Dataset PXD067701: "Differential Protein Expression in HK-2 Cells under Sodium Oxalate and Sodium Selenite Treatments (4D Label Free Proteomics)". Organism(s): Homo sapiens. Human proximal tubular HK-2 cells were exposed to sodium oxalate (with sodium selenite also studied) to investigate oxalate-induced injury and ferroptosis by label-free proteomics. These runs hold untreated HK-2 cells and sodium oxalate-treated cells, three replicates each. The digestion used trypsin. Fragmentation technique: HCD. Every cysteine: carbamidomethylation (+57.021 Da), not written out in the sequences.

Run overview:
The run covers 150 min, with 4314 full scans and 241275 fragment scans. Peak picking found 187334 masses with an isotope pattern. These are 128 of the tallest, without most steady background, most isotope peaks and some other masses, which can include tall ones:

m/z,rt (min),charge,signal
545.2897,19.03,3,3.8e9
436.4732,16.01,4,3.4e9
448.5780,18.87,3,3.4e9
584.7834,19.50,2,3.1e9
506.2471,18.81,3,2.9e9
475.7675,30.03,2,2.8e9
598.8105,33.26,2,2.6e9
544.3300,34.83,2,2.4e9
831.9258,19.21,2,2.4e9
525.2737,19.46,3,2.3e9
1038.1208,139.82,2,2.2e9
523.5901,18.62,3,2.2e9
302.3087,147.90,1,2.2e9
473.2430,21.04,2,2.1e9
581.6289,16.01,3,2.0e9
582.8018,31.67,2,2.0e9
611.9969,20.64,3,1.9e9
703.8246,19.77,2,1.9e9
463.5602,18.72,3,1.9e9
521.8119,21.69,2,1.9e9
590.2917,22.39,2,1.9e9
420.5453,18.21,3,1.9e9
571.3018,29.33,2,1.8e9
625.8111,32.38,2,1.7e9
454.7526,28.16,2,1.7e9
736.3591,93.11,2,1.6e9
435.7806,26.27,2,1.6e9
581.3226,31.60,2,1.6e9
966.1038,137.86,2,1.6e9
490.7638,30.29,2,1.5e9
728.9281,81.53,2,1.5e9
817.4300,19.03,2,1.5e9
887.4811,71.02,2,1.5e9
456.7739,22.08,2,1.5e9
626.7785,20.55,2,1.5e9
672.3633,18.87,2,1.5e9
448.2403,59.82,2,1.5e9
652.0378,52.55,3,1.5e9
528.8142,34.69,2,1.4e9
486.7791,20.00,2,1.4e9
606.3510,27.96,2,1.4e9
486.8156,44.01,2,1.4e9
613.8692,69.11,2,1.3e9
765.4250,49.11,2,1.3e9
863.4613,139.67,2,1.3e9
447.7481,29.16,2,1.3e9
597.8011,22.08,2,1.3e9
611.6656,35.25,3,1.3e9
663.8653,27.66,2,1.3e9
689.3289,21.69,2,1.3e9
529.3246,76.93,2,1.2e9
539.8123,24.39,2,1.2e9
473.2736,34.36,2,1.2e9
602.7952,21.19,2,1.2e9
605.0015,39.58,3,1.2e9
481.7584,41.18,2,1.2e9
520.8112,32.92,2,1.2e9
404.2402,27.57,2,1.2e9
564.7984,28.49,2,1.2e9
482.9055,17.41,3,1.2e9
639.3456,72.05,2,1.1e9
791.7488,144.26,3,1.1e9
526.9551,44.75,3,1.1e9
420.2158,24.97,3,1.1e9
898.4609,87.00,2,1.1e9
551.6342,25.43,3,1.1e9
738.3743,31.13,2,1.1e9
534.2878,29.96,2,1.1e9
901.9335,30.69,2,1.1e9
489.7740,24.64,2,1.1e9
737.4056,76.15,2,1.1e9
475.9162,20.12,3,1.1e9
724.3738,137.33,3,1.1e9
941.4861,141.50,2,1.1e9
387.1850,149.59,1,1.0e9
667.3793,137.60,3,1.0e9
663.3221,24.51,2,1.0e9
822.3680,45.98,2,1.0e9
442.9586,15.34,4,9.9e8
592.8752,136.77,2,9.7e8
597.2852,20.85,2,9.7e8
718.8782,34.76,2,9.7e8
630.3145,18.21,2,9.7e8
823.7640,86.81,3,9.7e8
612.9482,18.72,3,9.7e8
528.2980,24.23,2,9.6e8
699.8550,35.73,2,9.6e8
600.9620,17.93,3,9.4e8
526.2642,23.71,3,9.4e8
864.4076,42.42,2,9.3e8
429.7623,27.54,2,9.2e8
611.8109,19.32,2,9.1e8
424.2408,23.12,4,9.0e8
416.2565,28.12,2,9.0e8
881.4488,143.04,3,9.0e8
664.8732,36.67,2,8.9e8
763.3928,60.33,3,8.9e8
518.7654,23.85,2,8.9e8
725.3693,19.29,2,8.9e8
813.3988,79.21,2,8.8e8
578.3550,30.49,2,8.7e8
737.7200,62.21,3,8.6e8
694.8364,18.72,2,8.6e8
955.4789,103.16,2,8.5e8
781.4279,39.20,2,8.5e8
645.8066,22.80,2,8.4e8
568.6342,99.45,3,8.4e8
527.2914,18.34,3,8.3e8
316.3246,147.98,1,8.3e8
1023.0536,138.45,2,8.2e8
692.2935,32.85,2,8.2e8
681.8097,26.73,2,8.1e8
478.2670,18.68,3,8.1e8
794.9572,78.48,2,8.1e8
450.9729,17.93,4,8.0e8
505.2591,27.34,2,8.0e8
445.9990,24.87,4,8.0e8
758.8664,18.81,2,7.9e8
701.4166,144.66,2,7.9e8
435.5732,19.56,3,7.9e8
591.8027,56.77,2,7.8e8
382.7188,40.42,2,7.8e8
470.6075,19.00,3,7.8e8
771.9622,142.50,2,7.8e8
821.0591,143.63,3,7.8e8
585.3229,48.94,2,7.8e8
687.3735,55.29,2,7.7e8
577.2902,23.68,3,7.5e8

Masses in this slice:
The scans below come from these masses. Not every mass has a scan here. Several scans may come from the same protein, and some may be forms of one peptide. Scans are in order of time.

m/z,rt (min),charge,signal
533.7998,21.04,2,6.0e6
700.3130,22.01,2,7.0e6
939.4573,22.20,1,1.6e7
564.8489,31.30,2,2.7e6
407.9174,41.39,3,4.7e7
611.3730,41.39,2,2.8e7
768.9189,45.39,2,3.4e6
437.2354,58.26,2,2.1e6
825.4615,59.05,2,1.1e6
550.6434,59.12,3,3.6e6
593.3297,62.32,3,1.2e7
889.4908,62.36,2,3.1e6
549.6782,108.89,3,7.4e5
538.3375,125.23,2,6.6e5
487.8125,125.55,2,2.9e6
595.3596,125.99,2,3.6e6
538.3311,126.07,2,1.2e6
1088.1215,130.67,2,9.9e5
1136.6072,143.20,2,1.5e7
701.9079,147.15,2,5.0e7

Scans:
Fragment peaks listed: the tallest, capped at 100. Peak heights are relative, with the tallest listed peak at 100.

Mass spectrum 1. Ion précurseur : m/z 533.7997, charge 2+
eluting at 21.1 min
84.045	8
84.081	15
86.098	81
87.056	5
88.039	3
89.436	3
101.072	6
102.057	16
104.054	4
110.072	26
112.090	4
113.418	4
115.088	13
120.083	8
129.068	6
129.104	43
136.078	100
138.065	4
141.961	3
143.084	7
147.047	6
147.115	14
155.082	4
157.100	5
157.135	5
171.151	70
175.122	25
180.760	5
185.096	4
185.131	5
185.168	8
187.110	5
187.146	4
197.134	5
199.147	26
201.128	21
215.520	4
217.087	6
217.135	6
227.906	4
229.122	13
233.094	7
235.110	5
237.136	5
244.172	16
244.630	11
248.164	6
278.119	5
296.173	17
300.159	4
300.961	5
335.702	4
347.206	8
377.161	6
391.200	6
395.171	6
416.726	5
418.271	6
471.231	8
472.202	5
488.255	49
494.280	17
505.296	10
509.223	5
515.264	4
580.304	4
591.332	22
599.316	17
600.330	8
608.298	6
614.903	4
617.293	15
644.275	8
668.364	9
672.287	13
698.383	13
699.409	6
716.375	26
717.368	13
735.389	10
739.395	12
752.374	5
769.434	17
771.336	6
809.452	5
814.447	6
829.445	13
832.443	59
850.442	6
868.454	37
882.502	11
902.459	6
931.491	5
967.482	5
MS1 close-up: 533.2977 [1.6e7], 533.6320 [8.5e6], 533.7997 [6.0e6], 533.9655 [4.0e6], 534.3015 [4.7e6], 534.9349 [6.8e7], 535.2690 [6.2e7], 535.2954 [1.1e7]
Ranking: {"VVEAYSGLTK": "90%"}
Protein: ATP-dependent RNA helicase A (DHX9, Q08211)
Fragment matches: y1 147.115, y2 248.164, y4 418.271, y5 505.296, y6 668.364, y8 868.454, b2 199.147, y1-H2O 129.104, y8-H2O 850.442, b9-H2O 902.459, a2 171.151, int VEA 300.159, imm(E-H2O) 84.045, imm(K-NH3) 84.081, imm(L/I) 86.098, imm(E) 102.057, imm(Y) 136.078

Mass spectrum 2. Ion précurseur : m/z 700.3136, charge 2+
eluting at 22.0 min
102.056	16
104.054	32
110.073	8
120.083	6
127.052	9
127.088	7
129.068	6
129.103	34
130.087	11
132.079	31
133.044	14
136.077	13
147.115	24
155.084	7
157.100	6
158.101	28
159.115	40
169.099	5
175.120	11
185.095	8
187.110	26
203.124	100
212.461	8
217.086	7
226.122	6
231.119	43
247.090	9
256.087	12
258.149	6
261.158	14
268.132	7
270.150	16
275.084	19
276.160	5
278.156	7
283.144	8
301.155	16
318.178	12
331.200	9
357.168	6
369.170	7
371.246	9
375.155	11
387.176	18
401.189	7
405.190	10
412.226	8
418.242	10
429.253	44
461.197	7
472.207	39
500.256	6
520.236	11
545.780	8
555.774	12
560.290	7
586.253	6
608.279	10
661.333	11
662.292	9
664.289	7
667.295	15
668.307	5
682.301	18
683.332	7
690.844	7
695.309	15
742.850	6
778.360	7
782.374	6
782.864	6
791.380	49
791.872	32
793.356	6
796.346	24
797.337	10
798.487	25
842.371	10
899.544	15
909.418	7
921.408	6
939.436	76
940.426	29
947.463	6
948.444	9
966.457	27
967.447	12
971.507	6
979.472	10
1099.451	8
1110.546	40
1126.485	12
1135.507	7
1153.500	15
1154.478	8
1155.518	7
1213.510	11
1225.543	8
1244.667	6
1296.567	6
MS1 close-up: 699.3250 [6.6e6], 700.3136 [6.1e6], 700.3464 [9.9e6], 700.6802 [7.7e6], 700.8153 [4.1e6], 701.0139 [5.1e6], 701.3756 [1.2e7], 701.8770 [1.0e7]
Ranking: {"SVNCPFSSQDMK": "99%"}
Protein: ATP-dependent RNA helicase A (DHX9, Q08211)
Fragment matches: y1 147.115, y2 278.156, y5 608.279, y6 695.309, y8 939.436, y10 1213.510, b2 187.110, b3 301.155, y1-H2O 129.103, y1-NH3 130.087, b2-H2O 169.099, b3-H2O 283.144, a2 159.115, imm(M) 104.054, imm(F) 120.083, imm(C(cam)) 133.044

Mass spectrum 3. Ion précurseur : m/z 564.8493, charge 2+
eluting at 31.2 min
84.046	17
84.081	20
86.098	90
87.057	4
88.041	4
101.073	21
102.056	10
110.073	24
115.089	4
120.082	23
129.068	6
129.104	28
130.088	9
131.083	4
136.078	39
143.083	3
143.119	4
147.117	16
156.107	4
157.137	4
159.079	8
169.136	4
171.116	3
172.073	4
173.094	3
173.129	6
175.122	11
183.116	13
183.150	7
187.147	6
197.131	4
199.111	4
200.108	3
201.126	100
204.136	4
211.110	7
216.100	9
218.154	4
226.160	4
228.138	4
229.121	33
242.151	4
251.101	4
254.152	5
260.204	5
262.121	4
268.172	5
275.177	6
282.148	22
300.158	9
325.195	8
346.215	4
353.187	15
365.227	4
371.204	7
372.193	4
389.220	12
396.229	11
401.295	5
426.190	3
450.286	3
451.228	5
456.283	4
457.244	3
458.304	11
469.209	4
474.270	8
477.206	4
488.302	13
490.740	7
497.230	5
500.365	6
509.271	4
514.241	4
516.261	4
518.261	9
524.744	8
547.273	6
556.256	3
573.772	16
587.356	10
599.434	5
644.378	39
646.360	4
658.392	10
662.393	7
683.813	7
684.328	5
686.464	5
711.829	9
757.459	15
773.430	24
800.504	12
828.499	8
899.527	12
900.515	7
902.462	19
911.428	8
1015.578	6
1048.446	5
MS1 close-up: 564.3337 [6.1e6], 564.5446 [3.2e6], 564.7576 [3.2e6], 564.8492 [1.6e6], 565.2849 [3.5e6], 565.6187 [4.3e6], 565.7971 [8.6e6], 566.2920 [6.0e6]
Ranking: {"ISQNSVVIIR": "99%"}
Protein: ATP-dependent RNA helicase A (DHX9, Q08211)
Fragment matches: y1 175.122, y3 401.295, y4 500.365, y5 599.434, y6 686.464, y7 800.504, b2 201.126, y8-NH3²⁺ 456.283, b2-H2O 183.116, a2 173.129, imm(Q-NH3) 84.046, imm(L/I) 86.098, imm(N) 87.057, imm(Q) 101.073

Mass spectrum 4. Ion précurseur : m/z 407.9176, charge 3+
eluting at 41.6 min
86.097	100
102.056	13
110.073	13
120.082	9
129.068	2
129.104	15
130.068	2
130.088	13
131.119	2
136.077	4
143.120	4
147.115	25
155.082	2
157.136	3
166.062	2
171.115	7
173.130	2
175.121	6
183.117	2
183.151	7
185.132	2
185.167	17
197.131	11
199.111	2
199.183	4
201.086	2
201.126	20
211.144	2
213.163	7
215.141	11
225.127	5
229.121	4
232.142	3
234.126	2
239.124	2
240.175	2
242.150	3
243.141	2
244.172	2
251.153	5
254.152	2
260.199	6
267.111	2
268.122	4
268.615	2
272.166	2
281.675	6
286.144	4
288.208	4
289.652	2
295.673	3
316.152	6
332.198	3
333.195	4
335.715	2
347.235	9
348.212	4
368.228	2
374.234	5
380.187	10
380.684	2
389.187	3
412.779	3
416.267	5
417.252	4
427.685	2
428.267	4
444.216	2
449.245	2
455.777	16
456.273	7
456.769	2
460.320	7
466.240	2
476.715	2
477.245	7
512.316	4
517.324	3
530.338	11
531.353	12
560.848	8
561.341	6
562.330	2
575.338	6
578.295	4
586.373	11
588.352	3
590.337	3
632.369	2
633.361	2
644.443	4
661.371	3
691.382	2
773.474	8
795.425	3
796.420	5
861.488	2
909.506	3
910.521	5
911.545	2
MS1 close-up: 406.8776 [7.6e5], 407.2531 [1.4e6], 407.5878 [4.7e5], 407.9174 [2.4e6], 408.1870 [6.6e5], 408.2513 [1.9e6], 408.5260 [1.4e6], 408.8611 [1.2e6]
Ranking: {"TPLHEIALSIK": "99%"}
Protein: ATP-dependent RNA helicase A (DHX9, Q08211)
Fragment matches: y1 147.115, y2 260.199, y3 347.235, y4 460.320, y5 531.353, y6 644.443, y7 773.474, y8 910.521, y8²⁺ 455.777, y9²⁺ 512.316, y10²⁺ 560.848, y10³⁺ 374.234, b2 199.111, b4 449.245, b4²⁺ 225.127, b5 578.295, b5²⁺ 289.652, b6 691.382, y1-H2O 129.104, y1-NH3 130.088, a2 171.115, int LS-CO 173.130, int PL-CO 183.151, int LS 201.126, int PL 211.144, int LH 251.153, int HE 267.111, int PLHE 477.245, int PLHEI 590.337, int PLHEIA 661.371, imm(L/I) 86.097, imm(E) 102.056, imm(H) 110.073

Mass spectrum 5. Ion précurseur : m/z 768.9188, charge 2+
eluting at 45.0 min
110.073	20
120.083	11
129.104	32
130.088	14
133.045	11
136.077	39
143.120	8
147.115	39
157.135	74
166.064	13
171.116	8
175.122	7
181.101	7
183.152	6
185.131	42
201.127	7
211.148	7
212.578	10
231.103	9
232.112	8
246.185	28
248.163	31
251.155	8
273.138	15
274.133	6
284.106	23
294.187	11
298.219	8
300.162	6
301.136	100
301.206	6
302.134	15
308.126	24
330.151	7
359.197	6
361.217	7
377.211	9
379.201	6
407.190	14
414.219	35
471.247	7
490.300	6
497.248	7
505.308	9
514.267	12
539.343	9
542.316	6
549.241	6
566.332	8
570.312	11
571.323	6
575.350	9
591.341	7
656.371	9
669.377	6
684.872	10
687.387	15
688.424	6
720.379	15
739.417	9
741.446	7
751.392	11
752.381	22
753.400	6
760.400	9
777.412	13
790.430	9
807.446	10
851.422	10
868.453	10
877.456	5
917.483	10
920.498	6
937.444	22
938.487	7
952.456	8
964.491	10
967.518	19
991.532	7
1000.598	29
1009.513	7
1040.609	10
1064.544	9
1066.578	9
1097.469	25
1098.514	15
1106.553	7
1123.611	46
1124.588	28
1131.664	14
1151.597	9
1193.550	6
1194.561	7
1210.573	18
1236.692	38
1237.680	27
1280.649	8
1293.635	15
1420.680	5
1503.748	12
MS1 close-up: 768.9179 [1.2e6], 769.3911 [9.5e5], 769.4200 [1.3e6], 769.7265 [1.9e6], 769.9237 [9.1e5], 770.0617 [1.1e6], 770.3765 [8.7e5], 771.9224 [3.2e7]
Relative to scan 1, the neutral mass is about 470.24 Da heavier. Recurring here: scan 1's y1, y2, y5 and y8. Moved by the same mass: that scan's b2 to 669.377 (b6 here).
Ranking: {"YHLGVVEAYSGLTK": "99%"}
Protein: ATP-dependent RNA helicase A (DHX9, Q08211)
Fragment matches: y1 147.115, y2 248.163, y5 505.308, y7 739.417, y8 868.453, y9 967.518, y10 1066.578, y11 1123.611, y12 1236.692, y13²⁺ 687.387, b2 301.136, b3 414.219, b4 471.247, b5 570.312, b6 669.377, y1-H2O 129.104, y1-NH3 130.088, y8-NH3 851.422, a2 273.138, a5 542.316, p-NH3²⁺ 760.400, int YSG 308.126, int SGLT 359.197, imm(H) 110.073, imm(Y) 136.077

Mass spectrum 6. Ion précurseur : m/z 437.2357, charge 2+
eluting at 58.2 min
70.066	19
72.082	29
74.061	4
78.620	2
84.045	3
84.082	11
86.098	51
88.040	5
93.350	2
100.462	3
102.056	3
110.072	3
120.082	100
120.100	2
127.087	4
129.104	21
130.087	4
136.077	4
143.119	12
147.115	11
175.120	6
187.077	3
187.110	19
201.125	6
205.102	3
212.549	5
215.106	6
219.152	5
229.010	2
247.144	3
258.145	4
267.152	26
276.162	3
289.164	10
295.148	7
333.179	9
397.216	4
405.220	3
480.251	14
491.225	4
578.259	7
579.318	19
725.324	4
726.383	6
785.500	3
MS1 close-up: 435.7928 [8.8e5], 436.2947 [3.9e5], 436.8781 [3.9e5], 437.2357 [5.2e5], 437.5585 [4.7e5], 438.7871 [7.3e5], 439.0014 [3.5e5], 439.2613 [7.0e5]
Ranking: {"FFVFGEK": "99%"}
Protein: ATP-dependent RNA helicase A (DHX9, Q08211)
Fragment matches: y1 147.115, y2 276.162, y3 333.179, y4 480.251, y5 579.318, y6 726.383, b2 295.148, y1-H2O 129.104, y1-NH3 130.087, y2-H2O 258.145, a2 267.152, imm(V) 72.082, imm(E-H2O) 84.045, imm(K-NH3) 84.082, imm(E) 102.056, imm(F) 120.082

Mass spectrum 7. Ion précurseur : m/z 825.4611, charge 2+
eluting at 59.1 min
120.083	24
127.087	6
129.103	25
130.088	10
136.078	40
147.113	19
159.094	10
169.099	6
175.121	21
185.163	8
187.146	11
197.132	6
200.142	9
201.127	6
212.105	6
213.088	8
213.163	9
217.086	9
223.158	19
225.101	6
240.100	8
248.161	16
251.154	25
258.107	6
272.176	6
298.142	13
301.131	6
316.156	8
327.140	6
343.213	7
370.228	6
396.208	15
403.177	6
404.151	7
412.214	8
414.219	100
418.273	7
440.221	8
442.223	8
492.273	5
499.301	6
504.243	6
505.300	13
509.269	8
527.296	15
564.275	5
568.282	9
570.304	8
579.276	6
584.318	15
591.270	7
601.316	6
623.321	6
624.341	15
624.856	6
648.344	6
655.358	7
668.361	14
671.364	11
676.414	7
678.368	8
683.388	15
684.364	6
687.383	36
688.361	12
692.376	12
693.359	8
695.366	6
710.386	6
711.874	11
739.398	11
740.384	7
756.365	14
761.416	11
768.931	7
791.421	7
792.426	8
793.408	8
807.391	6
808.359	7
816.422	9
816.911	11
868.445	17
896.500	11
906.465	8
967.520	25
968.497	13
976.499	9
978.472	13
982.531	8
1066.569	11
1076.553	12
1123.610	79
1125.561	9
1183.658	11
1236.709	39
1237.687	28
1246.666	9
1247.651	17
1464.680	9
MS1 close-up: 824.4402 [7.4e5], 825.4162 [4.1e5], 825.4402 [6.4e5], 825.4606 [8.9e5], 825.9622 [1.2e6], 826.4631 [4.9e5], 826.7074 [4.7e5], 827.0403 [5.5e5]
Compared with scan 5, this peptide measures about 113.08 Da heavier. The peaks in common include scan 5's y1, y2, y5, y8, y9, y10, y11 and y13²⁺. Moved by the same mass: scan 5's b2 to 414.219 (b3 here), b3 to 527.296 (b4 here), b4 to 584.318 (b5 here), b5 to 683.388 (b6 here).
Ranking: {"LYHLGVVEAYSGLTK": "99%"}
Protein: ATP-dependent RNA helicase A (DHX9, Q08211)
Fragment matches: y1 147.113, y2 248.161, y4 418.273, y5 505.300, y6 668.361, y7 739.398, y8 868.445, y9 967.520, y10 1066.569, y11 1123.610, y13²⁺ 687.383, b3 414.219, b4 527.296, b5 584.318, b6 683.388, b9 982.531, y1-H2O 129.103, y1-NH3 130.088, y13-H2O²⁺ 678.368, b3-H2O 396.208, a4 499.301, imm(Y) 136.078

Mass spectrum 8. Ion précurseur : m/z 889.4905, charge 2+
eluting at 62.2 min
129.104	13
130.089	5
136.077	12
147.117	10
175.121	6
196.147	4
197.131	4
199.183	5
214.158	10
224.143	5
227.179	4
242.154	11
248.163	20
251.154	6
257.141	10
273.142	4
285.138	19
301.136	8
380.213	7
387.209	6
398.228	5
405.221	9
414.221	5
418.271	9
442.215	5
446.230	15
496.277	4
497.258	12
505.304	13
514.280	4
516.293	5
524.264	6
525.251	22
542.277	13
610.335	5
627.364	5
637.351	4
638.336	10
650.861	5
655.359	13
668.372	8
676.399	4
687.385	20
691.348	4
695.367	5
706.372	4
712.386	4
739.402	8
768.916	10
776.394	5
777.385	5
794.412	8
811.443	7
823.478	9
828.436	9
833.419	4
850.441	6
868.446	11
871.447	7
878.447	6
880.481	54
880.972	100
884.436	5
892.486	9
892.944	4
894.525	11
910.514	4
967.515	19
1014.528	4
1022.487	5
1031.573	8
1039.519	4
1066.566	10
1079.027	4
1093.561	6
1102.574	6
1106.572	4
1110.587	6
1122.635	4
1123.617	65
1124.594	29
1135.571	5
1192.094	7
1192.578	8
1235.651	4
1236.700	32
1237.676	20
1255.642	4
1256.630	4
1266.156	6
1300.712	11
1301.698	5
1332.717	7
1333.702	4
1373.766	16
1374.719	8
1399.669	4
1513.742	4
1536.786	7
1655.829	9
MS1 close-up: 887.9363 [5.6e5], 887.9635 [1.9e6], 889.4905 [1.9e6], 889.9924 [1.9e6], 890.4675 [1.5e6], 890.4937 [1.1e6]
Compared with scan 7, the neutral mass is about 128.06 Da heavier. Recurring here: that scan's y5, y6, y7, y8, y9, y10, y11 and y13²⁺. Shifted by that mass: that scan's b3 to 542.277 (b4 here), b4 to 655.359 (b5 here), b5 to 712.386 (b6 here), b6 to 811.443 (b7 here), b9 to 1110.587 (b10 here).
Ranking: {"QLYHLGVVEAYSGLTK": "99%"}
Protein: ATP-dependent RNA helicase A (DHX9, Q08211)
Fragment matches: y1 147.117, y2 248.163, y4 418.271, y5 505.304, y6 668.372, y7 739.402, y8 868.446, y9 967.515, y10 1066.566, y11 1123.617, y12 1236.700, y13 1373.766, y13²⁺ 687.385, y14 1536.786, y14²⁺ 768.916, b2 242.154, b3 405.221, b4 542.277, b5 655.359, b6 712.386, b7 811.443, b8 910.514, b10 1110.587, y1-H2O 129.104, y1-NH3 130.089, y8-H2O 850.441, y11-NH3 1106.572, y12-NH3²⁺ 610.335, b2-H2O 224.143, b3-H2O 387.209, b4-H2O 524.264, b4-NH3 525.251, b5-H2O 637.351, b5-NH3 638.336, b6-NH3 695.367, b7-NH3 794.412, b8-H2O 892.486, b10-NH3 1093.561, b11-H2O 1255.642, b11-NH3 1256.630, b14-NH3 1513.742, a2 214.158, a4 514.280, a5 627.364, p-H2O²⁺ 880.481, p-NH3²⁺ 880.972, int HL 251.154, int LYH 414.221, imm(Y) 136.077

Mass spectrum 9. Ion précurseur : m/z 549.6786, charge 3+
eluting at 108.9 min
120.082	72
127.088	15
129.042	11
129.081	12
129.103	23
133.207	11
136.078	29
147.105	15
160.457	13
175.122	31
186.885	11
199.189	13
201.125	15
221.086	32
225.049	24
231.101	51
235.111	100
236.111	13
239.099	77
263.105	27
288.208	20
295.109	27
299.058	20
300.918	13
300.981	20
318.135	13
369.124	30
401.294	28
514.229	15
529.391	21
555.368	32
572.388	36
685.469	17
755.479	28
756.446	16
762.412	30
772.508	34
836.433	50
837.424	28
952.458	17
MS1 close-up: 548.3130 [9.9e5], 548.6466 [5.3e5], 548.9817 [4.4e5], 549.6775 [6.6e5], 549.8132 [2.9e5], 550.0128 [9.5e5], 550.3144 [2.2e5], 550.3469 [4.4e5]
Against scan 4, this peptide measures about 425.28 Da heavier. Shifted by that mass: that scan's y1 to 572.388 (y4 here), y2 to 685.469 (y5 here), y3 to 772.508 (y6 here).
Ranking: {"TPLHEIALSIK(carb)LLR": "90%"}
Protein: ATP-dependent RNA helicase A (DHX9, Q08211)
Fragment matches: y1 175.122, y2 288.208, y3 401.294, y4 572.388, y5 685.469, y6 772.508, b7 762.412, y4-NH3 555.368, y6-NH3 755.479

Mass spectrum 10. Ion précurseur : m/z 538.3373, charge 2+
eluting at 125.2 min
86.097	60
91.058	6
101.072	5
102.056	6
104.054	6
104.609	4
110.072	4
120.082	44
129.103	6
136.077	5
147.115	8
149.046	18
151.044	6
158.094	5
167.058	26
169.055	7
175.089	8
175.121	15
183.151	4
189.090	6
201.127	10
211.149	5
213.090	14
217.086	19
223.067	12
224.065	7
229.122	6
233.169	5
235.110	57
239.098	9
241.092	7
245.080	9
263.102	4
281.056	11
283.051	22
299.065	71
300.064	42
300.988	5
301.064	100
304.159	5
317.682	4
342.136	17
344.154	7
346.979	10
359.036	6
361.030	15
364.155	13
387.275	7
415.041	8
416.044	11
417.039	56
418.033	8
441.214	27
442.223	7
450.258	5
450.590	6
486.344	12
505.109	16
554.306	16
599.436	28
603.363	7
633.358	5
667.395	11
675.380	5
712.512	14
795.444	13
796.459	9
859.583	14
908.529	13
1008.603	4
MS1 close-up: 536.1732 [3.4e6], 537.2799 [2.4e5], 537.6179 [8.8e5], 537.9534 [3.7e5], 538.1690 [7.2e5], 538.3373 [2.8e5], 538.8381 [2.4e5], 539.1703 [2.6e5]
Ranking: {"TDFLLVVLR": "70%", "other": "30%"}
Protein: ATP-dependent RNA helicase A (DHX9, Q08211), if the peptide is right
Fragment matches: y1 175.121, y3 387.275, y4 486.344, y5 599.436, y6 712.512, y7 859.583, b2 217.086, b3 364.155, y1-NH3 158.094, a2 189.090, imm(L/I) 86.097, imm(F) 120.082

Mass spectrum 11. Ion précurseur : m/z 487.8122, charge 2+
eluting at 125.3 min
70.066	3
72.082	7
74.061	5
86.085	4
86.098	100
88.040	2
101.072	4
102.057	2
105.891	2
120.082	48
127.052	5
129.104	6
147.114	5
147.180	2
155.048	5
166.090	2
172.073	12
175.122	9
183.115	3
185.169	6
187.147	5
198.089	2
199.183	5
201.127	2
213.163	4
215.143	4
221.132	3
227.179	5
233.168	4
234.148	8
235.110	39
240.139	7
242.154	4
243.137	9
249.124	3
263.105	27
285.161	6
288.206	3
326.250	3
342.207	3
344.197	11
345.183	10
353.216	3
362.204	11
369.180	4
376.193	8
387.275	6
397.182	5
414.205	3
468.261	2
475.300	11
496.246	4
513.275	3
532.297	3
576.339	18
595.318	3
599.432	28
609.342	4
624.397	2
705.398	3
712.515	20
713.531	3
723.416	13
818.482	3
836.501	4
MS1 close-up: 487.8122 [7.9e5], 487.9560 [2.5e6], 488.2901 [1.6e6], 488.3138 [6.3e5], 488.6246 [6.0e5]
Ranking: {"DFLLVVLR": "95%"}
Protein: ATP-dependent RNA helicase A (DHX9, Q08211)
Fragment matches: y1 175.122, y2 288.206, y3 387.275, y5 599.432, y6 712.515, b2 263.105, b3 376.193, a1 88.040, a2 235.110, int LV-CO 185.169, int LL-CO 199.183, int LV 213.163, int LL 227.179, imm(V) 72.082, imm(L/I) 86.098, imm(F) 120.082

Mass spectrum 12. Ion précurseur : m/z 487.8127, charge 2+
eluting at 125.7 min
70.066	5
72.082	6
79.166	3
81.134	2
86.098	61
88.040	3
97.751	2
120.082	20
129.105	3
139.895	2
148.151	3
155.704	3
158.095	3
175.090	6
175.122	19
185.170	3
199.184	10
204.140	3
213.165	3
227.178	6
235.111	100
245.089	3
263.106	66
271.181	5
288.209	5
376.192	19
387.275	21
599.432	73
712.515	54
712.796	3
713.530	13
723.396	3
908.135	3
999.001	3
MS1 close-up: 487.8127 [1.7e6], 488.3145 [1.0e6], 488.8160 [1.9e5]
The same precursor as scan 11 and at about the same time. Recurring here: that scan's b2, b3, y1, y2, y3, y5 and y6.
Ranking: {"DFLLVVLR": "95%"}
Protein: ATP-dependent RNA helicase A (DHX9, Q08211)
Fragment matches: y1 175.122, y2 288.209, y3 387.275, y5 599.432, y6 712.515, b2 263.106, b3 376.192, y1-NH3 158.095, y2-NH3 271.181, a1 88.040, a2 235.111, int LL-CO 199.184, int LL 227.178, imm(V) 72.082, imm(L/I) 86.098, imm(F) 120.082

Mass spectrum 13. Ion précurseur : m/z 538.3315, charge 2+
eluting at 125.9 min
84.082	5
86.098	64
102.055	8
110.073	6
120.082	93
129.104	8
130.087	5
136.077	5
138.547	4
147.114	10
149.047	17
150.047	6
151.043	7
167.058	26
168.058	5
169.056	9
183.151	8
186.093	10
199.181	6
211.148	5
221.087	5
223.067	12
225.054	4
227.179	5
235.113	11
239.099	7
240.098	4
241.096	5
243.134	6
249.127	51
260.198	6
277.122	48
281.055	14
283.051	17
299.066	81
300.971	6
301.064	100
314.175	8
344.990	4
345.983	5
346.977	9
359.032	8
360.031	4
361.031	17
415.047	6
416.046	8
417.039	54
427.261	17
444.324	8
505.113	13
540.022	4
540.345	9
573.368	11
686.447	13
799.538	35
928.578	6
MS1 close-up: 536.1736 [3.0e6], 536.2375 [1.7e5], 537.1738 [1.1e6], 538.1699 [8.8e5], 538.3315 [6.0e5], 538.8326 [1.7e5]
Ranking: {"FELIEALLK": "99%"}
Protein: ATP-dependent RNA helicase A (DHX9, Q08211)
Fragment matches: y1 147.114, y2 260.198, y4 444.324, y5 573.368, y6 686.447, y7 799.538, y8 928.578, b2 277.122, y1-H2O 129.104, y1-NH3 130.087, a2 249.127, int IEA 314.175, int LIEA 427.261, imm(K-NH3) 84.082, imm(L/I) 86.098, imm(E) 102.055, imm(F) 120.082

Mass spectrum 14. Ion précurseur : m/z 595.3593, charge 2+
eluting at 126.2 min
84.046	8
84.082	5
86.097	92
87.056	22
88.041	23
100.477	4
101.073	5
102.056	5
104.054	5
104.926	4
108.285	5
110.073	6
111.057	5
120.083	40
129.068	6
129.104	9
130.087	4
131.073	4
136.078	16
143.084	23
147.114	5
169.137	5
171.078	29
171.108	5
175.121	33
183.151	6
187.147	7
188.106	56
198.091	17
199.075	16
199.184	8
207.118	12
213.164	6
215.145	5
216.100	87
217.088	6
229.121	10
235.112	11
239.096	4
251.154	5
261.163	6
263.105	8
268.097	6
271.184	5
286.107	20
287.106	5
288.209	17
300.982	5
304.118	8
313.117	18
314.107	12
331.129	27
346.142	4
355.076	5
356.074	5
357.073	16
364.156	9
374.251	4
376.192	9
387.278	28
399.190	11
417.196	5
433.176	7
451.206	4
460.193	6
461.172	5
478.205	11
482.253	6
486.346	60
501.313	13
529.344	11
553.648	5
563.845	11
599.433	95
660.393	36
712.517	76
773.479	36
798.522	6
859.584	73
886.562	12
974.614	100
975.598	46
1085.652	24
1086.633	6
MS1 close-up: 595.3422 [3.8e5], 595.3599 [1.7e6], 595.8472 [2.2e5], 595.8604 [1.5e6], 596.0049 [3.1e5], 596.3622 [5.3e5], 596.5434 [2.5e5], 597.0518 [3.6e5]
Against scan 12, this peptide measures about 215.09 Da heavier. Recurring here: scan 12's y1, y2, y3, y5 and y6.
Ranking: {"NTDFLLVVLR": "99%"}
Protein: ATP-dependent RNA helicase A (DHX9, Q08211)
Fragment matches: y1 175.121, y2 288.209, y3 387.278, y4 486.346, y5 599.433, y6 712.517, y7 859.584, y8 974.614, b2 216.100, b3 331.129, b2-H2O 198.091, b2-NH3 199.075, b3-H2O 313.117, b4-H2O 460.193, b4-NH3 461.172, a1 87.056, a2 188.106, int LV 213.164, int DF-CO 235.112, int FL 261.163, int DF 263.105, int TDF-H2O 346.142, int TDF 364.156, int FLL 374.251, int DFL 376.192, imm(L/I) 86.097, imm(D) 88.041, imm(F) 120.083

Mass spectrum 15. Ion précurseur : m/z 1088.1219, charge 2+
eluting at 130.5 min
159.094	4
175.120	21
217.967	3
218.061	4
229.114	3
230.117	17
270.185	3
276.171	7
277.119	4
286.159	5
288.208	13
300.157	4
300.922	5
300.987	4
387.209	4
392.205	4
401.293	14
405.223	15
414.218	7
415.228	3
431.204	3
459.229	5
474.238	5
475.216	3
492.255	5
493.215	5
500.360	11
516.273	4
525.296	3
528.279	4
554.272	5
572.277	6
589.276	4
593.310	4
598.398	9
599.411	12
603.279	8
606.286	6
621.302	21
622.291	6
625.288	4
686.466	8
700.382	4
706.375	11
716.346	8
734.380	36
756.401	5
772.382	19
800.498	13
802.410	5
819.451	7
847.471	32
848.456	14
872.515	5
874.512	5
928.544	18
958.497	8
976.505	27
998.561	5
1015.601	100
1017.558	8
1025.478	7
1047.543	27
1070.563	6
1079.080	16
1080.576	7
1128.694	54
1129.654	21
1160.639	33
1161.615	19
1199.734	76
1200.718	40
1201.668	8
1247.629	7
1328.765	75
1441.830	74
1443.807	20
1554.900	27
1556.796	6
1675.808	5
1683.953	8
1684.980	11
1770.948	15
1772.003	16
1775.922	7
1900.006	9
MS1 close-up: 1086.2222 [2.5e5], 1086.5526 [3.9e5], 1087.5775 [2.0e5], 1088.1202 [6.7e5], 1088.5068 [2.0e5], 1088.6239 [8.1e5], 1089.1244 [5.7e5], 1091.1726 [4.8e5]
Compared with scan 3, this peptide measures about 1046.55 Da heavier. Recurring here: scan 3's y1, y3, y4, y6 and y7.
Ranking: {"KFESEILEAISQNSVVIIR": "99%"}
Protein: ATP-dependent RNA helicase A (DHX9, Q08211)
Fragment matches: y1 175.120, y2 288.208, y3 401.293, y4 500.360, y6 686.466, y7 800.498, y8 928.544, y9 1015.601, y10 1128.694, y11 1199.734, y12 1328.765, y13 1441.830, y14 1554.900, y15 1683.953, y17 1900.006, b2 276.171, b3 405.223, b4 492.255, b5 621.302, b6 734.380, b7 847.471, b8 976.505, b9 1047.543, b10 1160.639, b11 1247.629, y9-NH3 998.561, b3-H2O 387.209, b4-H2O 474.238, b4-NH3 475.216, b5-H2O 603.279, b8-H2O 958.497, p-H2O²⁺ 1079.080, int FE 277.119

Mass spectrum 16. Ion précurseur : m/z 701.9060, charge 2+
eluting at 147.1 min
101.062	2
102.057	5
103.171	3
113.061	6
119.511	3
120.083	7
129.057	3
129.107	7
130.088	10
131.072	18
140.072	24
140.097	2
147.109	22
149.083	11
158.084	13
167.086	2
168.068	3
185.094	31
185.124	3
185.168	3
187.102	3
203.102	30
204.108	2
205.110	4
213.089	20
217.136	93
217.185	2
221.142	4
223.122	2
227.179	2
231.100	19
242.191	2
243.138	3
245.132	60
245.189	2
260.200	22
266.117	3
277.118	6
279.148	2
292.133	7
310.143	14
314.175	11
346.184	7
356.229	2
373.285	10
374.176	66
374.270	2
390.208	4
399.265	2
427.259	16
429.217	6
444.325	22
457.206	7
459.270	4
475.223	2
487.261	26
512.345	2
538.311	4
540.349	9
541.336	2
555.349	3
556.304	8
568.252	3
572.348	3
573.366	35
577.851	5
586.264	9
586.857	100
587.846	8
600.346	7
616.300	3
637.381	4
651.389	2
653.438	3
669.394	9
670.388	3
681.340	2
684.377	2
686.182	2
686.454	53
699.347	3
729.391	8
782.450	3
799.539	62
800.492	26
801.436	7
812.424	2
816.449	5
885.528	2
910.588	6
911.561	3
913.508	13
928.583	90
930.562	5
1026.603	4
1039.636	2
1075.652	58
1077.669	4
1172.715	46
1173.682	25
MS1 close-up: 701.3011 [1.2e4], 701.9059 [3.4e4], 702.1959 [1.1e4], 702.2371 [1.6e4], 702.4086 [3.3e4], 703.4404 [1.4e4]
Relative to scan 13, the neutral mass is about 327.15 Da heavier. The peaks in common include that scan's y2, y4, y5, y6, y7 and y8.
Ranking: {"ETPFELIEALLK": "99%"}
Protein: ATP-dependent RNA helicase A (DHX9, Q08211)
Fragment matches: y2 260.200, y3 373.285, y4 444.325, y5 573.366, y6 686.454, y7 799.539, y8 928.583, y9 1075.652, y10 1172.715, y10²⁺ 586.857, y11²⁺ 637.381, b2 231.100, b4 475.223, y1-NH3 130.088, y2-H2O 242.191, y8-NH3 911.561, y10-H2O²⁺ 577.851, b2-H2O 213.089, b3-H2O 310.143, b5-H2O 586.264, b6-H2O 699.347, b7-H2O 812.424, a1 102.057, a2 203.102, int PF-CO 217.136, int LI 227.179, int EL 243.138, int PF 245.132, int IEA 314.175, int PFE 374.176, int FEL 390.208, int LIEA 427.259, int PFEL 487.261, int PFELI 600.346, int PFELIE 729.391, imm(F) 120.083

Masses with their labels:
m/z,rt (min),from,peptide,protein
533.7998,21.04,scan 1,VVEAYSGLTK,DHX9
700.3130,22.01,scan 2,SVNCPFSSQDMK,DHX9
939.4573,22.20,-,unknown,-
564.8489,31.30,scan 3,ISQNSVVIIR,DHX9
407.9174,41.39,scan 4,TPLHEIALSIK,DHX9
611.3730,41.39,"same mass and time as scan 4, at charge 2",TPLHEIALSIK,DHX9
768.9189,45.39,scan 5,YHLGVVEAYSGLTK,DHX9
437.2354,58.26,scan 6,FFVFGEK,DHX9
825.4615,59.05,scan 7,LYHLGVVEAYSGLTK,DHX9
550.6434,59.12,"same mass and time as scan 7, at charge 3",LYHLGVVEAYSGLTK,DHX9
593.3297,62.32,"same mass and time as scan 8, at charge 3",QLYHLGVVEAYSGLTK,DHX9
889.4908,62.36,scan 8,QLYHLGVVEAYSGLTK,DHX9
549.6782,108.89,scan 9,TPLHEIALSIK(carb)LLR,DHX9
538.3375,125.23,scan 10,TDFLLVVLR (uncertain),"DHX9, if the peptide is right"
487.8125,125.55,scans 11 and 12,DFLLVVLR,DHX9
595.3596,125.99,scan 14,NTDFLLVVLR,DHX9
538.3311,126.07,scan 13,FELIEALLK,DHX9
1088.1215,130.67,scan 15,KFESEILEAISQNSVVIIR,DHX9
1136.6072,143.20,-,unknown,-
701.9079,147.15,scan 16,ETPFELIEALLK,DHX9

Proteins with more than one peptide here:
- Scans 1, 2, 3, 4, 5, 6, 7, 8, 9, 11, 12, 13, 14, 15 and 16: 14 peptides of ATP-dependent RNA helicase A (DHX9, Q08211). These scans cover residues 249-264, 392-410, 519-528, 631-642, 796-809, 1026-1037 and 1042-1048 of its 1270 residues. Scan 10 may belong here too.